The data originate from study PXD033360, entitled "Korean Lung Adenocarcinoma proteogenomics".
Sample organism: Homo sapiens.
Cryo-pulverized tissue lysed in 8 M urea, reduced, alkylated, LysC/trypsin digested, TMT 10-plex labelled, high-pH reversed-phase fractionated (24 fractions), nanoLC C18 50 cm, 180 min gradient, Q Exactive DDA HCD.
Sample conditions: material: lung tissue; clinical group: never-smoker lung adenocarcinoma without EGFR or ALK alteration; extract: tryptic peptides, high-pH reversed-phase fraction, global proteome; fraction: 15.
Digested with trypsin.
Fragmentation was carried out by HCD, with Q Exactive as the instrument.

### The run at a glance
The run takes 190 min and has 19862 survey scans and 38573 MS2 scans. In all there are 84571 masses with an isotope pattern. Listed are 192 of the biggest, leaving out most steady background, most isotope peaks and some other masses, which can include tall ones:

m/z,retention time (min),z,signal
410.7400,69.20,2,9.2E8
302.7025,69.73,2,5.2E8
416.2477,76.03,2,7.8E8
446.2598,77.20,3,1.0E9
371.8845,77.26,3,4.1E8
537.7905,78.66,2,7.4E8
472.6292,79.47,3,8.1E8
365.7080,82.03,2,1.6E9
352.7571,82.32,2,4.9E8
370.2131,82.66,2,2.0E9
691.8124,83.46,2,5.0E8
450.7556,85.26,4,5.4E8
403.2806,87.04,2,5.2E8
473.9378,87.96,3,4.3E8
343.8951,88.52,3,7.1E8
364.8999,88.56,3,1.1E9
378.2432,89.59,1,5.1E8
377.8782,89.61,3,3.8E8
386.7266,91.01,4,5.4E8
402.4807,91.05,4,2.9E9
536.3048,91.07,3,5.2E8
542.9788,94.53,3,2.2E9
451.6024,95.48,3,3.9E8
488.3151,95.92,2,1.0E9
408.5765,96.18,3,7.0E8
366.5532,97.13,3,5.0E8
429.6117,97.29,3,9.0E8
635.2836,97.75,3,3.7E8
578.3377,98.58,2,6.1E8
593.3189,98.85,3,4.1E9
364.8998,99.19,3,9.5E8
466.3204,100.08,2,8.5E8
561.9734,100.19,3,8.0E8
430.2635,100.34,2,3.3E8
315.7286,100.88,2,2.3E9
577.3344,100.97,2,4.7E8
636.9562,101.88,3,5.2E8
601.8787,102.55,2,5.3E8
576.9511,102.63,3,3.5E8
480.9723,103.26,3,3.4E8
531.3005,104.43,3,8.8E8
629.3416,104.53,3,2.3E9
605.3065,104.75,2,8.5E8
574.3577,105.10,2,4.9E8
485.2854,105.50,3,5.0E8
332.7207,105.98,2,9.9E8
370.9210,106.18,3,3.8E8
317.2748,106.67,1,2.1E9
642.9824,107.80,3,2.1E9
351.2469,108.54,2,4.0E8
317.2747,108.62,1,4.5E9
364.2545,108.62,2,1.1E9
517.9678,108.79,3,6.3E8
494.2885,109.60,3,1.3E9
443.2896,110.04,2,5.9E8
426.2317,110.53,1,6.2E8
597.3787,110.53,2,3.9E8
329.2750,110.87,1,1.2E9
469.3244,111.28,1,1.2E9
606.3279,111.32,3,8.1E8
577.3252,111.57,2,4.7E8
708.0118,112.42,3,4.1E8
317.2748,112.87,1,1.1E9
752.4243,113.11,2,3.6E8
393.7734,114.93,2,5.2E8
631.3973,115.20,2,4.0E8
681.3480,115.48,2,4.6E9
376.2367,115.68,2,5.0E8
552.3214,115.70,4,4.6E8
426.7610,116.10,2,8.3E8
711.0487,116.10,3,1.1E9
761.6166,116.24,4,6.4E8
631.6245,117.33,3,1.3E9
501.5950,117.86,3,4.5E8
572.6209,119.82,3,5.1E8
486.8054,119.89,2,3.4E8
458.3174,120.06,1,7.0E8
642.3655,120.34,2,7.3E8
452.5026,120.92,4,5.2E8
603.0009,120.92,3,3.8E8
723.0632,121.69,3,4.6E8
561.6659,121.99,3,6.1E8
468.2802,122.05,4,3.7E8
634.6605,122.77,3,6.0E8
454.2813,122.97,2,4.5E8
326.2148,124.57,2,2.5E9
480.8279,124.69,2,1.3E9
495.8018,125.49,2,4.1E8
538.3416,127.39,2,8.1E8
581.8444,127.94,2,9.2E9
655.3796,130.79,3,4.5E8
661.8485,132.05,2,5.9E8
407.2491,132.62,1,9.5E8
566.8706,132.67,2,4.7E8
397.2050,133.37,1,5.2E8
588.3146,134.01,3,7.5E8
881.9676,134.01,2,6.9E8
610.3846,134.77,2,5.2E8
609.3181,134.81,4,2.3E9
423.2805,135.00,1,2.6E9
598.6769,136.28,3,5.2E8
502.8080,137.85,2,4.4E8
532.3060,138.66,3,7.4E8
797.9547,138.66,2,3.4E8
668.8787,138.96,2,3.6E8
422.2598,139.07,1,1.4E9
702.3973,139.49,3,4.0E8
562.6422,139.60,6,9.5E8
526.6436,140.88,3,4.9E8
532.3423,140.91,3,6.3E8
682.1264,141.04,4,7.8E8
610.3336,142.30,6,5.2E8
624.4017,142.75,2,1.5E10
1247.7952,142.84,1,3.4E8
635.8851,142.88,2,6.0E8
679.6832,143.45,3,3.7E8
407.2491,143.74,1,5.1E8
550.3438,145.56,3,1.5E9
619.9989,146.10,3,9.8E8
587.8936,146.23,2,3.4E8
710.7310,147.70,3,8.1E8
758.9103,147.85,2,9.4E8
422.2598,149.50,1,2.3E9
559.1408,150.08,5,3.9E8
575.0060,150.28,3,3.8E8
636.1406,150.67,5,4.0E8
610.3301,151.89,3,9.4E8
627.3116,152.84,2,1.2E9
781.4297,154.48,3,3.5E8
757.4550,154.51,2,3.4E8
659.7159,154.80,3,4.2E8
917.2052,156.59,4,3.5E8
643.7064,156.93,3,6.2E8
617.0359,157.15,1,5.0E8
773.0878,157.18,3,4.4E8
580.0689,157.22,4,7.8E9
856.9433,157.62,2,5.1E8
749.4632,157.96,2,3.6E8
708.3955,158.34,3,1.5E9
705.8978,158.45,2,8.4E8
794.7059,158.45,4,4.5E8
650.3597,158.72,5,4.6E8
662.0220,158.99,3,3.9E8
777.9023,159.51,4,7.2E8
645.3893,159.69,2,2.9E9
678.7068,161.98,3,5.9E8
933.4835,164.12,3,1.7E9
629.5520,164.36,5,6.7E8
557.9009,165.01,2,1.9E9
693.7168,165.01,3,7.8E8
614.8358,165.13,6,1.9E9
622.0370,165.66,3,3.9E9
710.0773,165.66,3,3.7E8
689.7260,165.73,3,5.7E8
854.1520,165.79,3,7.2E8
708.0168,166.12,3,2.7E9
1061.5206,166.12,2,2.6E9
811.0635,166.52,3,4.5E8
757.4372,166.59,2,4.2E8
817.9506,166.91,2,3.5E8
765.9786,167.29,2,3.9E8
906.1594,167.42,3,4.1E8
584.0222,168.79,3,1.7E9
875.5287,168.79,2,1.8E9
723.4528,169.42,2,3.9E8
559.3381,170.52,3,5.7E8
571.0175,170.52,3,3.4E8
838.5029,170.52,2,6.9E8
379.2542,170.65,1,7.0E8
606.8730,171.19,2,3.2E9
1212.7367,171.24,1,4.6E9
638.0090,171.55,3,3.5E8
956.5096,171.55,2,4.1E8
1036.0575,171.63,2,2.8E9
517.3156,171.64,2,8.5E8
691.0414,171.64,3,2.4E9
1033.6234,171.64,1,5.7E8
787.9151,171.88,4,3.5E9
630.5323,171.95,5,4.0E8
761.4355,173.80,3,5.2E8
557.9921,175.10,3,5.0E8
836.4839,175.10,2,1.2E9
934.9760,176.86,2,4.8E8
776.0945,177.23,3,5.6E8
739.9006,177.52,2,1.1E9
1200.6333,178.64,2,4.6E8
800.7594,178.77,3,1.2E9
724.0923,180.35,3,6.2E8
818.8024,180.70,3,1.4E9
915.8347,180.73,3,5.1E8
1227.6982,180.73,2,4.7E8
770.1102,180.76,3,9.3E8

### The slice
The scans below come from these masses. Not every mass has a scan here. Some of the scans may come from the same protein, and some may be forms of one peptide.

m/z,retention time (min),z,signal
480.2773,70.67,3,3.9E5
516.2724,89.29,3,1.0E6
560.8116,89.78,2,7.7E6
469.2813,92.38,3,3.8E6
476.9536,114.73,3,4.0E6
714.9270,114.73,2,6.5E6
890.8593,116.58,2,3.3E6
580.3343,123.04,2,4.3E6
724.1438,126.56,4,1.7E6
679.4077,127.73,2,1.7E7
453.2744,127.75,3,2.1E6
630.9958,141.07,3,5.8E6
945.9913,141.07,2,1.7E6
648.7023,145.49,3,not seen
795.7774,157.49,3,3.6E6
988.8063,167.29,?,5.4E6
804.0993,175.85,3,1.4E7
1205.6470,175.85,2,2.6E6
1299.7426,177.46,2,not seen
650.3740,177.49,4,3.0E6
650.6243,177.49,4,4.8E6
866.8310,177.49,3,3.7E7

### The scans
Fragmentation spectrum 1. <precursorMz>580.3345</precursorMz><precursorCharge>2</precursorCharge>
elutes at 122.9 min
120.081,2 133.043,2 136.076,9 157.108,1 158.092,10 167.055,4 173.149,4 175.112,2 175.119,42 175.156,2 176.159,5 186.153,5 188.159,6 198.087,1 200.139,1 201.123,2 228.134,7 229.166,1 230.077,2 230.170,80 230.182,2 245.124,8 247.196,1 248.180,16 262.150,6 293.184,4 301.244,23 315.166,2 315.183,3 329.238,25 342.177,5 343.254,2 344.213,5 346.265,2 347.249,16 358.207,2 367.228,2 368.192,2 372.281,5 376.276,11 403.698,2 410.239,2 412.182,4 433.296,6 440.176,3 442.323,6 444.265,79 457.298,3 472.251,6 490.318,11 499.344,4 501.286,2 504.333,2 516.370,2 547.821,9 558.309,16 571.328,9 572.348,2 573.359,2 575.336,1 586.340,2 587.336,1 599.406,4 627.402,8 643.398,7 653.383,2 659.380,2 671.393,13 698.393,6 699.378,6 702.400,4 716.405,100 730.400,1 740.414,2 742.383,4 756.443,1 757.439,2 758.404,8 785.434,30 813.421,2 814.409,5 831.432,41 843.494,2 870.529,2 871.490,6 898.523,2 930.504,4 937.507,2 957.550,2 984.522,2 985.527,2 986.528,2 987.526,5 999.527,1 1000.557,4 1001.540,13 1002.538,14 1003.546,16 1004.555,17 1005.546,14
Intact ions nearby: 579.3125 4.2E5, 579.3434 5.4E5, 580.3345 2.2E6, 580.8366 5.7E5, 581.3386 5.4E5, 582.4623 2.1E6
Call: (+229.16)-VN(+0.98)GGLNLSR
Reliability: 0.99
From: Protein phosphatase 1G (PPM1G, O15355)
Ions assigned:
- y1-H2O, 157.108
- y1-NH3, 158.092
- y1, 175.119
- LN-CO internal, 200.139
- LS internal, 201.123
- LN internal, 228.134
- N(+0.98)GG internal, 230.077
- intact tag, 230.170
- y2-NH3, 245.124
- y2, 262.150
- a1, 301.244
- NLS internal, 315.166
- b1, 329.238
- GGLN internal, 342.177
- y3-NH3, 358.207
- b2, 444.265
- y4-NH3, 472.251
- b3, 501.286
- b4, 558.309
- p-H2O++, 571.328
- a5, 643.398
- b5-H2O, 653.383
- y6, 659.380
- b5, 671.393
- y7-H2O, 698.393
- y7-NH3, 699.378
- y7, 716.405
- a6, 757.439
- b6, 785.434
- y8-H2O, 813.421
- y8-NH3, 814.409
- y8, 831.432
- a7, 870.529
- b7, 898.523

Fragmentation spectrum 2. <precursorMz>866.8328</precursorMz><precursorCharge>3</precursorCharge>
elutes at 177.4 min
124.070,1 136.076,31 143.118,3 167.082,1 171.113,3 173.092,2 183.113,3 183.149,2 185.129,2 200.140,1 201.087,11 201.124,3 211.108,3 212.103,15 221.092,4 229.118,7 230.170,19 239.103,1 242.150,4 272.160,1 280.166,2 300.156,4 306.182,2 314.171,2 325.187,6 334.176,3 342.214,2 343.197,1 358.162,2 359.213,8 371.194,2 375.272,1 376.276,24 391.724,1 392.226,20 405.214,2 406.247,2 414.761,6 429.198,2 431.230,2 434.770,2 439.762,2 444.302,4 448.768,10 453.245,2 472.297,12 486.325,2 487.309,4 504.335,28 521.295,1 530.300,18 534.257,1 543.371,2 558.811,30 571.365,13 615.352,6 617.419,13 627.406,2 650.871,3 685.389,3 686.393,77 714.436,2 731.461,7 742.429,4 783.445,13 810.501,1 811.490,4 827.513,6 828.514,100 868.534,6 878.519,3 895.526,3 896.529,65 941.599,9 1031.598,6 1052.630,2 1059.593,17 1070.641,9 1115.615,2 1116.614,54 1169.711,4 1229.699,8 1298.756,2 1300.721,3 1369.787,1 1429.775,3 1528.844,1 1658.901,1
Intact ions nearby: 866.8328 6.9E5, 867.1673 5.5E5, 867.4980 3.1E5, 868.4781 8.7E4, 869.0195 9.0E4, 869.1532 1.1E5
Call: (+229.16)-EIVDPLYGIAEVEIPNIQK(+229.16)
Reliability: 0.99
From: Rho GTPase-activating protein 17 (ARHGAP17, Q68EM7)
Ions assigned:
- immonium Y, 136.076
- GI-CO internal, 143.118
- GI internal, 171.113
- AE-CO internal, 173.092
- IA internal, 185.129
- AE internal, 201.087
- EV-CO internal, 201.124
- EV-H2O internal, 211.108
- PN internal, 212.103
- YG internal, 221.092
- EV internal, 229.118
- intact tag, 230.170
- IQ internal, 242.150
- AEV internal, 300.156
- IAE internal, 314.171
- IPN internal, 325.187
- LYG internal, 334.176
- EVE internal, 358.162
- b1, 359.213
- GIAE internal, 371.194
- y1, 376.276
- YGIA internal, 405.214
- y5-NH3++, 406.247
- y5++, 414.761
- AEVE internal, 429.198
- PLYG internal, 431.230
- a2, 444.302
- PNIQ internal, 453.245
- b2, 472.297
- y2-H2O, 486.325
- y2-NH3, 487.309
- y2, 504.335
- a3, 543.371
- b3, 571.365
- PLYGIA internal, 615.352
- y3, 617.419
- b4, 686.393
- y4-NH3, 714.436
- y4, 731.461
- b5, 783.445
- y5-NH3, 811.490
- y5, 828.514
- a6, 868.534
- b6-H2O, 878.519
- b6, 896.529
- y6, 941.599
- a7, 1031.598
- y7-H2O, 1052.630
- b7, 1059.593
- y7, 1070.641
- b8, 1116.614
- y8, 1169.711
- b9, 1229.699
- y9, 1298.756
- y10, 1369.787
- b11, 1429.775
- b12, 1528.844

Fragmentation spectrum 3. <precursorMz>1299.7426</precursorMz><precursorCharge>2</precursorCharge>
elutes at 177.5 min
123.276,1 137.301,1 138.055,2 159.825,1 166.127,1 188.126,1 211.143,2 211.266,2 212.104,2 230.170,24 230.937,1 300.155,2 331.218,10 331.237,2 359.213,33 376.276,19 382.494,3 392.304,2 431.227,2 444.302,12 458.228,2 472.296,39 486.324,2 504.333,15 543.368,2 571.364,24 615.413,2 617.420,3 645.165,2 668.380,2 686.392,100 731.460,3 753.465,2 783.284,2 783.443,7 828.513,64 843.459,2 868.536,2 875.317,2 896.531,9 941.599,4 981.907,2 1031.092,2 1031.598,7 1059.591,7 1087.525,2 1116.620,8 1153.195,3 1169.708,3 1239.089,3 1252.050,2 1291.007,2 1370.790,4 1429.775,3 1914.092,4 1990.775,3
The same neutral mass as scan 2, at another charge and at about the same time. The peaks in common include scan 2's b11, y1, y2, y3, y4, y5, y6 and y8.
Call: (+229.16)-EIVDPLYGIAEVEIPNIQK(+229.16)
Reliability: 0.99
From: Rho GTPase-activating protein 17 (ARHGAP17, Q68EM7)
Ions assigned:
- PL internal, 211.143
- PN internal, 212.104
- intact tag, 230.170
- AEV internal, 300.155
- a1, 331.218
- b1, 359.213
- y1, 376.276
- PLYG internal, 431.227
- a2, 444.302
- b2, 472.296
- y2-H2O, 486.324
- y2, 504.333
- a3, 543.368
- b3, 571.364
- y3, 617.420
- b4-H2O, 668.380
- b4, 686.392
- y4, 731.460
- b5, 783.443
- y5, 828.513
- a6, 868.536
- b6, 896.531
- y6, 941.599
- a7, 1031.598
- b7, 1059.591
- b8, 1116.620
- y8, 1169.708
- b11, 1429.775

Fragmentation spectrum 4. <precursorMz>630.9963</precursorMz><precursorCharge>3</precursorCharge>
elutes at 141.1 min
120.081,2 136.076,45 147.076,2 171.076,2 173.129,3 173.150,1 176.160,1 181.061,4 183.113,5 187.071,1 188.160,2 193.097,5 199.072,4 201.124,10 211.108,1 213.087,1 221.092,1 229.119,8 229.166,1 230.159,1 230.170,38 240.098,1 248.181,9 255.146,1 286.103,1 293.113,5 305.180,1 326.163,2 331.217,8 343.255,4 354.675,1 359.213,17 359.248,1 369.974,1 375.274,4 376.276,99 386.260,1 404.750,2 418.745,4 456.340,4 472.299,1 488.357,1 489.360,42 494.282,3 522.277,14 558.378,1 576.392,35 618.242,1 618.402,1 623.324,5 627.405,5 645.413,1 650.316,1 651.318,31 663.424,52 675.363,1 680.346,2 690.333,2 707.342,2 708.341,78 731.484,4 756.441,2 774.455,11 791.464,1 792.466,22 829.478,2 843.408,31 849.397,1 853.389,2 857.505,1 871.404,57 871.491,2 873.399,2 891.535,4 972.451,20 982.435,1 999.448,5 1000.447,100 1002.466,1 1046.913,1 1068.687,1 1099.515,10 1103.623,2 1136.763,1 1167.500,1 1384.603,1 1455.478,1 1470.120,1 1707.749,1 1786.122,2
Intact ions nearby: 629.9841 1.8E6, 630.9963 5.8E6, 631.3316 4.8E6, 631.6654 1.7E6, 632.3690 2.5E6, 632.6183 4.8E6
Call: (+229.16)-EYEGYEVESSLK(+229.16)
Reliability: 0.99
From: Melanoma inhibitory activity protein 2 (MIA2, Q96PC5) (or a close relative)
Ions assigned:
- immonium Y, 136.076
- SL-CO internal, 173.129
- SL-H2O internal, 183.113
- EG internal, 187.071
- GY-CO internal, 193.097
- SL internal, 201.124
- EV-H2O internal, 211.108
- GY internal, 221.092
- EV internal, 229.119
- intact tag, 230.170
- YE internal, 293.113
- a1, 331.217
- b1, 359.213
- y1-NH3, 359.248
- y1, 376.276
- y2, 489.360
- a2, 494.282
- b2, 522.277
- y3-H2O, 558.378
- y3, 576.392
- a3, 623.324
- y4-H2O, 645.413
- b3, 651.318
- y4, 663.424
- a4, 680.346
- b4-H2O, 690.333
- b4, 708.341
- y5-H2O, 774.455
- y5, 792.466
- a5, 843.408
- b5-H2O, 853.389
- b5, 871.404
- y6, 891.535
- a6, 972.451
- b6-H2O, 982.435
- b6, 1000.447
- b7, 1099.515
- b10-H2O, 1384.603

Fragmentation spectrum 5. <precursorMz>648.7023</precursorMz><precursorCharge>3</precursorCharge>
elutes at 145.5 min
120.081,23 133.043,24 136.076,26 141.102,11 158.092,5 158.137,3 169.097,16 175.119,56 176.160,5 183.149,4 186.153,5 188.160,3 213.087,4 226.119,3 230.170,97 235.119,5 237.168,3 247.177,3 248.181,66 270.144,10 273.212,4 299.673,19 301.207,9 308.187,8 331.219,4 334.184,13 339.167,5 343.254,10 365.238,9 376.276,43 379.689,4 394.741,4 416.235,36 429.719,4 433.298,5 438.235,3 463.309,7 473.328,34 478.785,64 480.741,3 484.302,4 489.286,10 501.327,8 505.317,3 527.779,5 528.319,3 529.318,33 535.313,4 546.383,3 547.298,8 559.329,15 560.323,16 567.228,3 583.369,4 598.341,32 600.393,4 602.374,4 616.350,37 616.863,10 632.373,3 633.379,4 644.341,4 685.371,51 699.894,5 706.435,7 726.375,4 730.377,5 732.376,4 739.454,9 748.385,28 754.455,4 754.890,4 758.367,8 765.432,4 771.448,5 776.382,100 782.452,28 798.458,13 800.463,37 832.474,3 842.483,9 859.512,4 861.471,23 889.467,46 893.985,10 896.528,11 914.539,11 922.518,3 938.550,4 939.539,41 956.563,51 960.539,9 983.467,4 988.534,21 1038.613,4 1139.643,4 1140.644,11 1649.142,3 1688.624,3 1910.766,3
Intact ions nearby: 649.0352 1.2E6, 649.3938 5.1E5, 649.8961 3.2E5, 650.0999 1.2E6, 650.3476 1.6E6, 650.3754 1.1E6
Call: (+229.16)-ADLSC(+57.02)LVPATSVAVRR
Reliability: 0.99
From: Protein FAM98C (FAM98C, Q17RN3)
Ions assigned:
- immonium C(cam), 133.043
- PA-CO internal, 141.102
- y1-NH3, 158.092
- PA internal, 169.097
- y1, 175.119
- intact tag, 230.170
- PAT internal, 270.144
- a1, 273.212
- b1, 301.207
- y2, 331.219
- y7++, 394.741
- b2, 416.235
- y9++, 478.785
- y4-NH3, 484.302
- y4, 501.327
- y10++, 528.319
- b3, 529.318
- y5-NH3, 583.369
- b4-H2O, 598.341
- y5, 600.393
- b4, 616.350
- a5, 748.385
- b5-H2O, 758.367
- y7-NH3, 771.448
- b5, 776.382
- y8-NH3, 842.483
- y8, 859.512
- a6, 861.471
- b6, 889.467
- y9-H2O, 938.550
- y9-NH3, 939.539
- y9, 956.563
- a7, 960.539
- b7, 988.534
- y10-NH3, 1038.613

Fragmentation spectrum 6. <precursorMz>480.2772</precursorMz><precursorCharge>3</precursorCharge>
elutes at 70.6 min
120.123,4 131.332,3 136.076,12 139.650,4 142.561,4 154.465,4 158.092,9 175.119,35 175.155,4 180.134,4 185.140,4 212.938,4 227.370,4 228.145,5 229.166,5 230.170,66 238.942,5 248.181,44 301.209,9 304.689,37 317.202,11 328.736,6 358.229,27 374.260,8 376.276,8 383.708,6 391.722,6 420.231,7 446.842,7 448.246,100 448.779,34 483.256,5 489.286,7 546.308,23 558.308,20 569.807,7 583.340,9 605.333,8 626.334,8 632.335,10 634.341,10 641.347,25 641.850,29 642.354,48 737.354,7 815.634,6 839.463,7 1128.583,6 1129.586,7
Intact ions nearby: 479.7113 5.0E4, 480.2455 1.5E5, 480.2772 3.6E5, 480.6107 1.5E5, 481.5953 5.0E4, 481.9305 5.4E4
Call: not identified

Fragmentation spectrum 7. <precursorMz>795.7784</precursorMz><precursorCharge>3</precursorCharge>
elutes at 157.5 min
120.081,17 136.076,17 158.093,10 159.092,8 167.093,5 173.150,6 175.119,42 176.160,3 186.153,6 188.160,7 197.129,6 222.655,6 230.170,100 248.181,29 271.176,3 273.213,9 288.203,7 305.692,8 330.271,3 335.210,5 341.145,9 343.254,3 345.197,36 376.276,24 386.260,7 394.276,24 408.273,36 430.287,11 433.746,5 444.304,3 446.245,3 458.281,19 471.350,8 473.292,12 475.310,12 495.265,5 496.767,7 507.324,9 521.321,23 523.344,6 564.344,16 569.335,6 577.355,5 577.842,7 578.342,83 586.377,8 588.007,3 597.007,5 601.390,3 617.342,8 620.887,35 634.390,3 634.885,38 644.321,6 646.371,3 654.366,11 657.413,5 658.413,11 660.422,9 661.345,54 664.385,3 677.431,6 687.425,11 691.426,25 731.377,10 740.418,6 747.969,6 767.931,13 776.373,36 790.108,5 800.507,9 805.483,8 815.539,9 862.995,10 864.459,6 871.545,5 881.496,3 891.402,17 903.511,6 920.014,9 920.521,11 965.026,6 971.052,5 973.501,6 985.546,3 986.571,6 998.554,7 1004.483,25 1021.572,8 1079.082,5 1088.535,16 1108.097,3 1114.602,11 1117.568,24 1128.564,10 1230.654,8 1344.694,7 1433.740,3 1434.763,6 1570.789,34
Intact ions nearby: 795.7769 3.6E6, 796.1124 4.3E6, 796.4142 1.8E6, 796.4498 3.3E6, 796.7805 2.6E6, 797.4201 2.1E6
Call: (+229.16)-DLK(+229.16)PENILLDDNMQIR
Reliability: 0.99
From: Phosphorylase b kinase gamma catalytic chain, liver/testis isoform (PHKG2, P15735)
Ions assigned:
- y1-NH3, 158.093
- y1, 175.119
- intact tag, 230.170
- y2-NH3, 271.176
- y2, 288.203
- PEN internal, 341.145
- b1, 345.197
- b3++, 408.273
- a2, 430.287
- b2, 458.281
- LK(+229.16) internal, 471.350
- b5++, 521.321
- b6-H2O++, 569.335
- b6++, 578.342
- b7++, 634.885
- y5-NH3, 644.321
- y5, 661.345
- b8++, 691.426
- b9++, 747.969
- y6, 776.373
- p-NH3+++, 790.108
- b10++, 805.483
- b3, 815.539
- b11++, 862.995
- y7, 891.402
- b12++, 920.014
- b12++ isotope, 920.521
- b13++, 985.546
- y8, 1004.483
- y9, 1117.568
- y10, 1230.654
- y11, 1344.694
- y13, 1570.789

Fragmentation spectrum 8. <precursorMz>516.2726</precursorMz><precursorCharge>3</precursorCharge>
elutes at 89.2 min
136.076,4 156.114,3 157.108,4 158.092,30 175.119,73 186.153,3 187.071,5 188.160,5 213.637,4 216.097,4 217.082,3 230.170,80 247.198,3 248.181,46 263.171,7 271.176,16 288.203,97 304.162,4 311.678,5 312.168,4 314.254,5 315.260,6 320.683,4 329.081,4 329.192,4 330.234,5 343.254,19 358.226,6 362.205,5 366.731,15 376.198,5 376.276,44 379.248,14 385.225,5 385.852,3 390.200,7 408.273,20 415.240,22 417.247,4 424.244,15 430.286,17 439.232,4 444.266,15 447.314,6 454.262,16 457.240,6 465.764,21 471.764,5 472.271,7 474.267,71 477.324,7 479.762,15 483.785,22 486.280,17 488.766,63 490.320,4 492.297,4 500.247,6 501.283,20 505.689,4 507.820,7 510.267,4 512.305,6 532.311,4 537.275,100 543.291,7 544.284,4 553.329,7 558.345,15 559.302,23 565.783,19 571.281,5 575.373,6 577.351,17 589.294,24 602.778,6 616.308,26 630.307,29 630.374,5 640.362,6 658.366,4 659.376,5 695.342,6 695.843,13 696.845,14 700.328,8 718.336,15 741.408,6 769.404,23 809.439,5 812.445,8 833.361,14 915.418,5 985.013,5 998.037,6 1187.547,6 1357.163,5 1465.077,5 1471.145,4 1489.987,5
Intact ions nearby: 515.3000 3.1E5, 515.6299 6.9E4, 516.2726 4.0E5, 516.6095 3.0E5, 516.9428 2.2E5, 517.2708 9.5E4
Call: (+229.16)-ISQRDEN(+0.98)GELR
Reliability: 0.99
From: Protein phosphatase 1G (PPM1G, O15355)
Ions assigned:
- y1-H2O, 157.108
- y1-NH3, 158.092
- y1, 175.119
- GE internal, 187.071
- SQ internal, 216.097
- intact tag, 230.170
- y2-NH3, 271.176
- y2, 288.203
- a1, 315.260
- b1, 343.254
- b5++, 415.240
- y3, 417.247
- b2, 430.286
- y4-NH3, 457.240
- y4, 474.267
- b6++, 479.762
- p-H2O+++, 510.267
- b7++, 537.275
- b3, 558.345
- b8++, 565.783
- y5-H2O, 571.281
- y5, 589.294
- y10++, 602.778
- b9++, 630.307
- y6-H2O, 700.328
- y6, 718.336
- b5-NH3, 812.445
- y7, 833.361

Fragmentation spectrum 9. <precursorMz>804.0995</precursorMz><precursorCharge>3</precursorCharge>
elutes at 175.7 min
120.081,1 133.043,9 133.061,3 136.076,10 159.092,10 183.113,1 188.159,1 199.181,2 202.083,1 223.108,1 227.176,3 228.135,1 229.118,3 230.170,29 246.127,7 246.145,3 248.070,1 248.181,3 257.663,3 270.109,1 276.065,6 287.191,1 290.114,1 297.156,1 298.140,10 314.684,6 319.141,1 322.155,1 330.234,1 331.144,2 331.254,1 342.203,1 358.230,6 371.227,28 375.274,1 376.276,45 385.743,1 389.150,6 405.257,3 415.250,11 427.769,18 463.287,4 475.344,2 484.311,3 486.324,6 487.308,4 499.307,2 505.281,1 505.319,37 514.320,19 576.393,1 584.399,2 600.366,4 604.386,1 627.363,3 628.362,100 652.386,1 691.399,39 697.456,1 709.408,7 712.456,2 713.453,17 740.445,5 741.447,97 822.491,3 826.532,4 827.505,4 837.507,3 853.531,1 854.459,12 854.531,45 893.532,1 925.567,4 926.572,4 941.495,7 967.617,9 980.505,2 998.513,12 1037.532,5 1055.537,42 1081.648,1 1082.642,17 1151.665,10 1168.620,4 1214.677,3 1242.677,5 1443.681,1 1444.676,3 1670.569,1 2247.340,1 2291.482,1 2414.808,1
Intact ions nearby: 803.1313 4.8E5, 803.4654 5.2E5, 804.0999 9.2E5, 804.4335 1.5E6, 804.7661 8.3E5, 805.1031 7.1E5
Call: (+229.16)-GAGVNLILDC(+57.02)IGGSYWEK(+229.16)
Reliability: 0.99
From: Quinone oxidoreductase PIG3 (TP53I3, Q53FA7)
Ions assigned:
- immonium C(cam), 133.043
- immonium Y, 136.076
- immonium W, 159.092
- LI-CO internal, 199.181
- GGS internal, 202.083
- LI internal, 227.176
- NL internal, 228.135
- LD internal, 229.118
- intact tag, 230.170
- DC(+57.02)-CO internal, 248.070
- DC(+57.02) internal, 276.065
- b1, 287.191
- a2, 330.234
- C(+57.02)IG internal, 331.144
- ILD internal, 342.203
- b2, 358.230
- y1, 376.276
- LDC(+57.02) internal, 389.150
- b3, 415.250
- a4, 486.324
- y2-H2O, 487.308
- y2, 505.319
- b4, 514.320
- a5, 600.366
- b5, 628.362
- y3, 691.399
- a6, 713.453
- b6, 741.447
- a7, 826.532
- b7-NH3, 837.507
- y4, 854.459
- b7, 854.531
- y5, 941.495
- b8, 967.617
- y6-H2O, 980.505
- y6, 998.513
- y7-H2O, 1037.532
- y7, 1055.537
- b9, 1082.642
- y8, 1168.620
- a10, 1214.677
- b10, 1242.677
- y10, 1443.681

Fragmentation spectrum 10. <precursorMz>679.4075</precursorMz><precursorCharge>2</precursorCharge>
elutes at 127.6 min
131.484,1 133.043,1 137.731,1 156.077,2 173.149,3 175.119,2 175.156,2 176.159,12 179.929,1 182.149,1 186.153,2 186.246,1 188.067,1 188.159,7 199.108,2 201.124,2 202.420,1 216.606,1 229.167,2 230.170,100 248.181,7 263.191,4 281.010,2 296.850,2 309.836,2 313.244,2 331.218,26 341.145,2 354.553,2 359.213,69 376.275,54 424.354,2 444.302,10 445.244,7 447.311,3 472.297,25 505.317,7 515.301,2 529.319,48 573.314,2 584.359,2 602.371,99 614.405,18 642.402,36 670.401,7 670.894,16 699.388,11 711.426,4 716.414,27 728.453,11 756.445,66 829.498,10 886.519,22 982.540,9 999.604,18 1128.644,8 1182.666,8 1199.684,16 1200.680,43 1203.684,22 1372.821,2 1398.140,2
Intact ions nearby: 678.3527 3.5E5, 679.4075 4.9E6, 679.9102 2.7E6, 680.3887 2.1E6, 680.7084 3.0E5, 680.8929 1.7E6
Call: (+229.16)-ELGLNPEK(+229.16)
Reliability: 0.99
From: Acetyl-CoA acetyltransferase, cytosolic (ACAT2, Q9BWD1)
Ions assigned:
- intact tag, 230.170
- a1, 331.218
- NPE internal, 341.145
- b1, 359.213
- y1, 376.275
- a2, 444.302
- b2, 472.297
- y2, 505.317
- b3, 529.319
- y3-H2O, 584.359
- y3, 602.371
- a4, 614.405
- b4, 642.402
- p-H2O++, 670.401
- p-NH3++, 670.894
- y4-NH3, 699.388
- y4, 716.414
- a5, 728.453
- b5, 756.445
- y5, 829.498
- y6, 886.519
- b7, 982.540
- y7, 999.604

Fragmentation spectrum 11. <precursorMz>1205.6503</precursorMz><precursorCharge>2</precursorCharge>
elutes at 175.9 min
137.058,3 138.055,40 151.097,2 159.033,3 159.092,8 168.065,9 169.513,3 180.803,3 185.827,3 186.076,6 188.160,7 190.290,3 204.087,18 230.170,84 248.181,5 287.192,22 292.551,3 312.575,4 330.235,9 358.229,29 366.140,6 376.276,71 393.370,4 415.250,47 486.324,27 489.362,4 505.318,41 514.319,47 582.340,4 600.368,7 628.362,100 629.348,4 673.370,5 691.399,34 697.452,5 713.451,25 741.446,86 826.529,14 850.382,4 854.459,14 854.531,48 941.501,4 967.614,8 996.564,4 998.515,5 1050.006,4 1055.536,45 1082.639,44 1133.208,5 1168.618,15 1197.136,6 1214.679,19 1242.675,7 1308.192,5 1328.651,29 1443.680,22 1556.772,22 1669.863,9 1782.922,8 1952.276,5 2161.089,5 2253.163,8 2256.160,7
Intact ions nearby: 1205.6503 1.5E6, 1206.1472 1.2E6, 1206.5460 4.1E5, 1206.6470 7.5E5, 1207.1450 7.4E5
The same neutral mass as scan 9, at another charge and at about the same time. Shared peaks include that scan's y2, y3, y4, y5, y6, y7, y8 and y10.
Call: (+229.16)-GAGVNLILDC(+57.02)IGGSYWEK(+229.16)
Reliability: 0.99
From: Quinone oxidoreductase PIG3 (TP53I3, Q53FA7)
Ions assigned:
- immonium W, 159.092
- intact tag, 230.170
- b1, 287.192
- a2, 330.235
- b2, 358.229
- y1, 376.276
- b3, 415.250
- a4, 486.324
- y2, 505.318
- b4, 514.319
- a5, 600.368
- b5, 628.362
- y3, 691.399
- a6, 713.451
- b6, 741.446
- a7, 826.529
- y4, 854.459
- b7, 854.531
- y5, 941.501
- b8, 967.614
- y6, 998.515
- y7, 1055.536
- b9, 1082.639
- y8, 1168.618
- p-NH3++, 1197.136
- a10, 1214.679
- b10, 1242.675
- y9, 1328.651
- y10, 1443.680
- y11, 1556.772
- y13, 1782.922

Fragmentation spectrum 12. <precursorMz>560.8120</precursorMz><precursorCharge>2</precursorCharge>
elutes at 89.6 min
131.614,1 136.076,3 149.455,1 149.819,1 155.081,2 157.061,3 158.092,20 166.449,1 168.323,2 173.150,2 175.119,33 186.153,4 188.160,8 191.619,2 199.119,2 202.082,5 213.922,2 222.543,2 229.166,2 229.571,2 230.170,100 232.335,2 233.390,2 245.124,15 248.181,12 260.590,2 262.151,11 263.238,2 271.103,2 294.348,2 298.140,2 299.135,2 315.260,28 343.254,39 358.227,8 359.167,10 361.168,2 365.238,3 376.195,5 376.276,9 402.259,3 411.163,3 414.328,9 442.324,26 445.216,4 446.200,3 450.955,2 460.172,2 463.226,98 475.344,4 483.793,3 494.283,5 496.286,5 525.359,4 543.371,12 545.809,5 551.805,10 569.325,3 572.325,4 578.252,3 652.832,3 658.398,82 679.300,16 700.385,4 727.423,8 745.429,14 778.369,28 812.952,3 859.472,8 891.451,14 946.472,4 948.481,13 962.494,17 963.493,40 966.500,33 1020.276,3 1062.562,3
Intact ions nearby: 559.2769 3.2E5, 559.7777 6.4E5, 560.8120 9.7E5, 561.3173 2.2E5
Call: (+229.16)-IVTDSNSR
Reliability: 0.99
From: Rho GTPase-activating protein 17 (ARHGAP17, Q68EM7)
Ions assigned:
- y1-NH3, 158.092
- y1, 175.119
- SN internal, 202.082
- intact tag, 230.170
- y2-NH3, 245.124
- y2, 262.151
- a1, 315.260
- b1, 343.254
- y3-NH3, 359.167
- y3, 376.195
- a2, 414.328
- b2, 442.324
- y4-H2O, 445.216
- y4-NH3, 446.200
- y4, 463.226
- b3-H2O, 525.359
- b3, 543.371
- p-H2O++, 551.805
- y5, 578.252
- b4, 658.398
- y6, 679.300
- b5-H2O, 727.423
- b5, 745.429
- y7, 778.369
- b6, 859.472

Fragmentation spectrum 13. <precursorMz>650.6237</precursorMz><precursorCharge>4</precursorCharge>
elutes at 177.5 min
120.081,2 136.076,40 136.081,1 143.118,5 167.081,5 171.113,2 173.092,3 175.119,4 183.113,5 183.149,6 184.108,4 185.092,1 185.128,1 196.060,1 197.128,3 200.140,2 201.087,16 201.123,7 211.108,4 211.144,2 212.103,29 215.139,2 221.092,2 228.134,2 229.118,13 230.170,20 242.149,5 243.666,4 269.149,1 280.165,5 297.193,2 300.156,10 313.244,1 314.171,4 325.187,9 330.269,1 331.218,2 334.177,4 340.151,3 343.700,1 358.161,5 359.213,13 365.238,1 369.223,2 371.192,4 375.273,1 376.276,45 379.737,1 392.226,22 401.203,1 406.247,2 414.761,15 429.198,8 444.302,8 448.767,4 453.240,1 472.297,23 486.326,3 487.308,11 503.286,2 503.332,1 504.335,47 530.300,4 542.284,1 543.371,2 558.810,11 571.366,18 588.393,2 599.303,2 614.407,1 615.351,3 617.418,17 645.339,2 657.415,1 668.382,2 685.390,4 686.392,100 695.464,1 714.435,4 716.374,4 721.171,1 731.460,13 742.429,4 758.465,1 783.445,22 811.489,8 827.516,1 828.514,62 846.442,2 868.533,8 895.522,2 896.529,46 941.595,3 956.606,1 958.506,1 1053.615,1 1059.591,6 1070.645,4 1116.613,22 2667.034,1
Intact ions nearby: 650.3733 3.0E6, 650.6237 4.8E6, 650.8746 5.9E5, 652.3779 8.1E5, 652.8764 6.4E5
Call: (+229.16)-EIVDPLYGIAEVEIPNIQK(+229.16) isolated at M+1
Reliability: 0.99
From: Rho GTPase-activating protein 17 (ARHGAP17, Q68EM7)
Ions assigned:
- immonium Y, 136.076
- GI-CO internal, 143.118
- GI internal, 171.113
- AE-CO internal, 173.092
- PL-CO internal, 183.149
- PN-CO internal, 184.108
- IA internal, 185.128
- NI-CO internal, 200.140
- AE internal, 201.087
- EV-CO internal, 201.123
- EV-H2O internal, 211.108
- PL internal, 211.144
- PN internal, 212.103
- YG internal, 221.092
- NI internal, 228.134
- EV internal, 229.118
- intact tag, 230.170
- IQ internal, 242.149
- AEV internal, 300.156
- IAE internal, 314.171
- IPN internal, 325.187
- a1, 331.218
- LYG internal, 334.177
- EVE-H2O internal, 340.151
- EVE internal, 358.161
- b1, 359.213
- GIAE internal, 371.192
- y1, 376.276
- y5-NH3++, 406.247
- y5++, 414.761
- AEVE internal, 429.198
- a2, 444.302
- b2, 472.297
- y2-H2O, 486.326
- y2-NH3, 487.308
- y2, 504.335
- a3, 543.371
- b3, 571.366
- PLYGIA internal, 615.351
- y3, 617.418
- b4-H2O, 668.382
- b4, 686.392
- y4-NH3, 714.435
- y4, 731.460
- b5, 783.445
- y5-NH3, 811.489
- y5, 828.514
- a6, 868.533
- b6, 896.529
- y6, 941.595
- y7-NH3, 1053.615
- b7, 1059.591
- y7, 1070.645
- b8, 1116.613

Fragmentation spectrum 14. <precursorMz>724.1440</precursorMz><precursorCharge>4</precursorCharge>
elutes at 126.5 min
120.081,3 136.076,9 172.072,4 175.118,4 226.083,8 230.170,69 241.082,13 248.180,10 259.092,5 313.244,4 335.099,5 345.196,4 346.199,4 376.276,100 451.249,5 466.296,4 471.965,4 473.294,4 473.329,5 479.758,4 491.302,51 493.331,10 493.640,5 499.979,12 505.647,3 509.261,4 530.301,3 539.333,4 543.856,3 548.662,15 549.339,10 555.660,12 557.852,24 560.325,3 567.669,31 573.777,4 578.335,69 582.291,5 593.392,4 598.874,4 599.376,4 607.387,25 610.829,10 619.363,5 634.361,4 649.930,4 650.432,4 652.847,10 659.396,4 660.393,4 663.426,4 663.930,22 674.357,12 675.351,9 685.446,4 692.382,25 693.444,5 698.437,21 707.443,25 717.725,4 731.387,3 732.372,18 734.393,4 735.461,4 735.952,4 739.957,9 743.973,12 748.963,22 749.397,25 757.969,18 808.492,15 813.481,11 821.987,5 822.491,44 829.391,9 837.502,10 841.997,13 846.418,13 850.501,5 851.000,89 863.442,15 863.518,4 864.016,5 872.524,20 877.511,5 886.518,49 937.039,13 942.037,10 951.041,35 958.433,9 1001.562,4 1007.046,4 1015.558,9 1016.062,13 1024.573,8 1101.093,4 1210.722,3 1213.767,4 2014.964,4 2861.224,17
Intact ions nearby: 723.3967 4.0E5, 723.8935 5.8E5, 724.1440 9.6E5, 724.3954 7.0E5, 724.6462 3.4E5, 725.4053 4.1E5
Call: (+229.16)-RK(+229.16)LEEVLSTEGAEENGNSDK(+229.16) isolated at M+1
Reliability: 0.99
From: Protein phosphatase 1G (PPM1G, O15355)
Ions assigned:
- NG internal, 172.072
- intact tag, 230.170
- EE-H2O internal, 241.082
- EE internal, 259.092
- y1, 376.276
- b8+++, 471.965
- y2-H2O, 473.294
- y2, 491.302
- b4++, 493.331
- b9+++, 505.647
- b10+++, 548.662
- b5-NH3++, 549.339
- b5++, 557.852
- y3-H2O, 560.325
- b11+++, 567.669
- y3, 578.335
- b6-NH3++, 598.874
- b6-NH3++ isotope, 599.376
- b6++, 607.387
- b13+++, 634.361
- b7++, 663.930
- y4-NH3, 675.351
- y4, 692.382
- b8-H2O++, 698.437
- b8++, 707.443
- y5-H2O, 731.387
- y5-NH3, 732.372
- b16+++, 734.393
- b9-H2O++, 748.963
- y5, 749.397
- b9++, 757.969
- b10-H2O++, 813.481
- b10++, 822.491
- b11-H2O++, 841.997
- y6-NH3, 846.418
- b11++, 851.000
- y6, 863.442
- b12-H2O++, 877.511
- b12++, 886.518
- b13-H2O++, 942.037
- b13++, 951.041
- b14-NH3++, 1007.046
- b14++, 1015.558
- b14++ isotope, 1016.062
- b16++, 1101.093
- b6, 1213.767

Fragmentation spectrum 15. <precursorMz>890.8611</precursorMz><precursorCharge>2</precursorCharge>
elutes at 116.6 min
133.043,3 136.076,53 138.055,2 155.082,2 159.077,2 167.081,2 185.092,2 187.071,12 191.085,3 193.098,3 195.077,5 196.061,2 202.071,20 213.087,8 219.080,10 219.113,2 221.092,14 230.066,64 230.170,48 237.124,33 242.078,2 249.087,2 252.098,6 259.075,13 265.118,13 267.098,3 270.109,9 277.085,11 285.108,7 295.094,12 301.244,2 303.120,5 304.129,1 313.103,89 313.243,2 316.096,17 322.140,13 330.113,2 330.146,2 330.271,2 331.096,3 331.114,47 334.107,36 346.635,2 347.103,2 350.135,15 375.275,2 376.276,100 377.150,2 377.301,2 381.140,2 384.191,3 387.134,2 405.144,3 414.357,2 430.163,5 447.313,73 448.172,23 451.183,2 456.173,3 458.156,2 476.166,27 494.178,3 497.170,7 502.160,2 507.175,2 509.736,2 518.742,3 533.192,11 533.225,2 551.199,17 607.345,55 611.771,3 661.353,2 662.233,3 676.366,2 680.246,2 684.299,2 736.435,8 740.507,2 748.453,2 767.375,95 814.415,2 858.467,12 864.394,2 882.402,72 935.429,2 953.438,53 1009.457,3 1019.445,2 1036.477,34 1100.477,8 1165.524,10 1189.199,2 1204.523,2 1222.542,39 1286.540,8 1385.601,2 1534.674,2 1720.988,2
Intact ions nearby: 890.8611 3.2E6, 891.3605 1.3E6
Call: no peptide assigned

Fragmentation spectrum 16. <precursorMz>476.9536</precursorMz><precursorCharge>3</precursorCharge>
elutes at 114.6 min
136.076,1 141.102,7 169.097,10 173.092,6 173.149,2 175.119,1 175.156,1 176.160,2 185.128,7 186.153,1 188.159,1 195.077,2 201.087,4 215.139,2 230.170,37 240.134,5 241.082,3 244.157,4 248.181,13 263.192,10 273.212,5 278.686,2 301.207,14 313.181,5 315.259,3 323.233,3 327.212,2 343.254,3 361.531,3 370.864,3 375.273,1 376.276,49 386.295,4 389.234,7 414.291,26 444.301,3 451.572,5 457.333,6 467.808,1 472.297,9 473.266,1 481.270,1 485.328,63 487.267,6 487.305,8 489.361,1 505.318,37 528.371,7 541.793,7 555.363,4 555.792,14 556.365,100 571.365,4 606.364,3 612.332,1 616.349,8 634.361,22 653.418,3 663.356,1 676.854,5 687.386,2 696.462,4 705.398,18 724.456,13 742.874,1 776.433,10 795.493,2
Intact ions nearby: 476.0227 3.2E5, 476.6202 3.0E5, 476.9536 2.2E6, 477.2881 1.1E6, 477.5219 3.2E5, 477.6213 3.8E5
Call: (+229.16)-ALAAPAAEEK(+229.16)
Reliability: 0.99
From: Large neutral amino acids transporter small subunit 1 (SLC7A5, Q01650)
Ions assigned:
- AP-CO internal, 141.102
- AP internal, 169.097
- AE-CO internal, 173.092
- LA internal, 185.128
- AE internal, 201.087
- intact tag, 230.170
- AAP internal, 240.134
- y2-H2O++, 244.157
- a1, 273.212
- b1, 301.207
- y1, 376.276
- a2, 386.295
- b2, 414.291
- a3, 457.333
- b3, 485.328
- y2-H2O, 487.305
- y2, 505.318
- a4, 528.371
- b4, 556.365
- y3-H2O, 616.349
- y3, 634.361
- b5, 653.418
- y4-H2O, 687.386
- a6, 696.462
- y4, 705.398
- b6, 724.456
- y5, 776.433
- b7, 795.493

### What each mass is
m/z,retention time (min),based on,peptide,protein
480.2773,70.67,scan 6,unknown,-
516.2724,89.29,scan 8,(+229.16)-ISQRDEN(+0.98)GELR,PPM1G
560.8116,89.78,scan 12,(+229.16)-IVTDSNSR,ARHGAP17
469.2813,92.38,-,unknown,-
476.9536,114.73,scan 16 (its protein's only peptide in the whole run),(+229.16)-ALAAPAAEEK(+229.16),SLC7A5 (rests on one peptide)
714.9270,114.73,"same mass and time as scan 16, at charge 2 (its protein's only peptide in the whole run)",(+229.16)-ALAAPAAEEK(+229.16),SLC7A5 (rests on one peptide)
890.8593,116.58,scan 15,unknown,-
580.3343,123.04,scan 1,(+229.16)-VN(+0.98)GGLNLSR,PPM1G
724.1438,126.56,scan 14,(+229.16)-RK(+229.16)LEEVLSTEGAEENGNSDK(+229.16) isolated at M+1,PPM1G
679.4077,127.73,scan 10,(+229.16)-ELGLNPEK(+229.16),ACAT2
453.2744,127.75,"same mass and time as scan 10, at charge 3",(+229.16)-ELGLNPEK(+229.16),ACAT2
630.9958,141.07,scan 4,(+229.16)-EYEGYEVESSLK(+229.16),MIA2 (or a close relative)
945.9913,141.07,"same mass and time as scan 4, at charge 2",(+229.16)-EYEGYEVESSLK(+229.16),MIA2 (or a close relative)
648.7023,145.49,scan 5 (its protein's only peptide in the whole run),(+229.16)-ADLSC(+57.02)LVPATSVAVRR,FAM98C (rests on one peptide)
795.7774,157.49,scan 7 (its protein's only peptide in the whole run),(+229.16)-DLK(+229.16)PENILLDDNMQIR,PHKG2 (rests on one peptide)
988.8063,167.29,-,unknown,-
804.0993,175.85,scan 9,(+229.16)-GAGVNLILDC(+57.02)IGGSYWEK(+229.16),TP53I3
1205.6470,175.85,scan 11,(+229.16)-GAGVNLILDC(+57.02)IGGSYWEK(+229.16),TP53I3
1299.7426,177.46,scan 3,(+229.16)-EIVDPLYGIAEVEIPNIQK(+229.16),ARHGAP17
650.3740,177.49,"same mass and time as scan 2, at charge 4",(+229.16)-EIVDPLYGIAEVEIPNIQK(+229.16),ARHGAP17
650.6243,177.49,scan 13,(+229.16)-EIVDPLYGIAEVEIPNIQK(+229.16) isolated at M+1,ARHGAP17
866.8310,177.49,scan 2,(+229.16)-EIVDPLYGIAEVEIPNIQK(+229.16),ARHGAP17

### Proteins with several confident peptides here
- Scans 1, 8 and 14: 3 peptides of Protein phosphatase 1G (PPM1G, O15355). These scans cover residues 390-398, 460-470 and 520-539 of its 546 residues.
- Scans 2, 3, 12 and 13: 2 peptides of Rho GTPase-activating protein 17 (ARHGAP17, Q68EM7). These scans cover residues 118-136 and 836-843 of its 881 residues.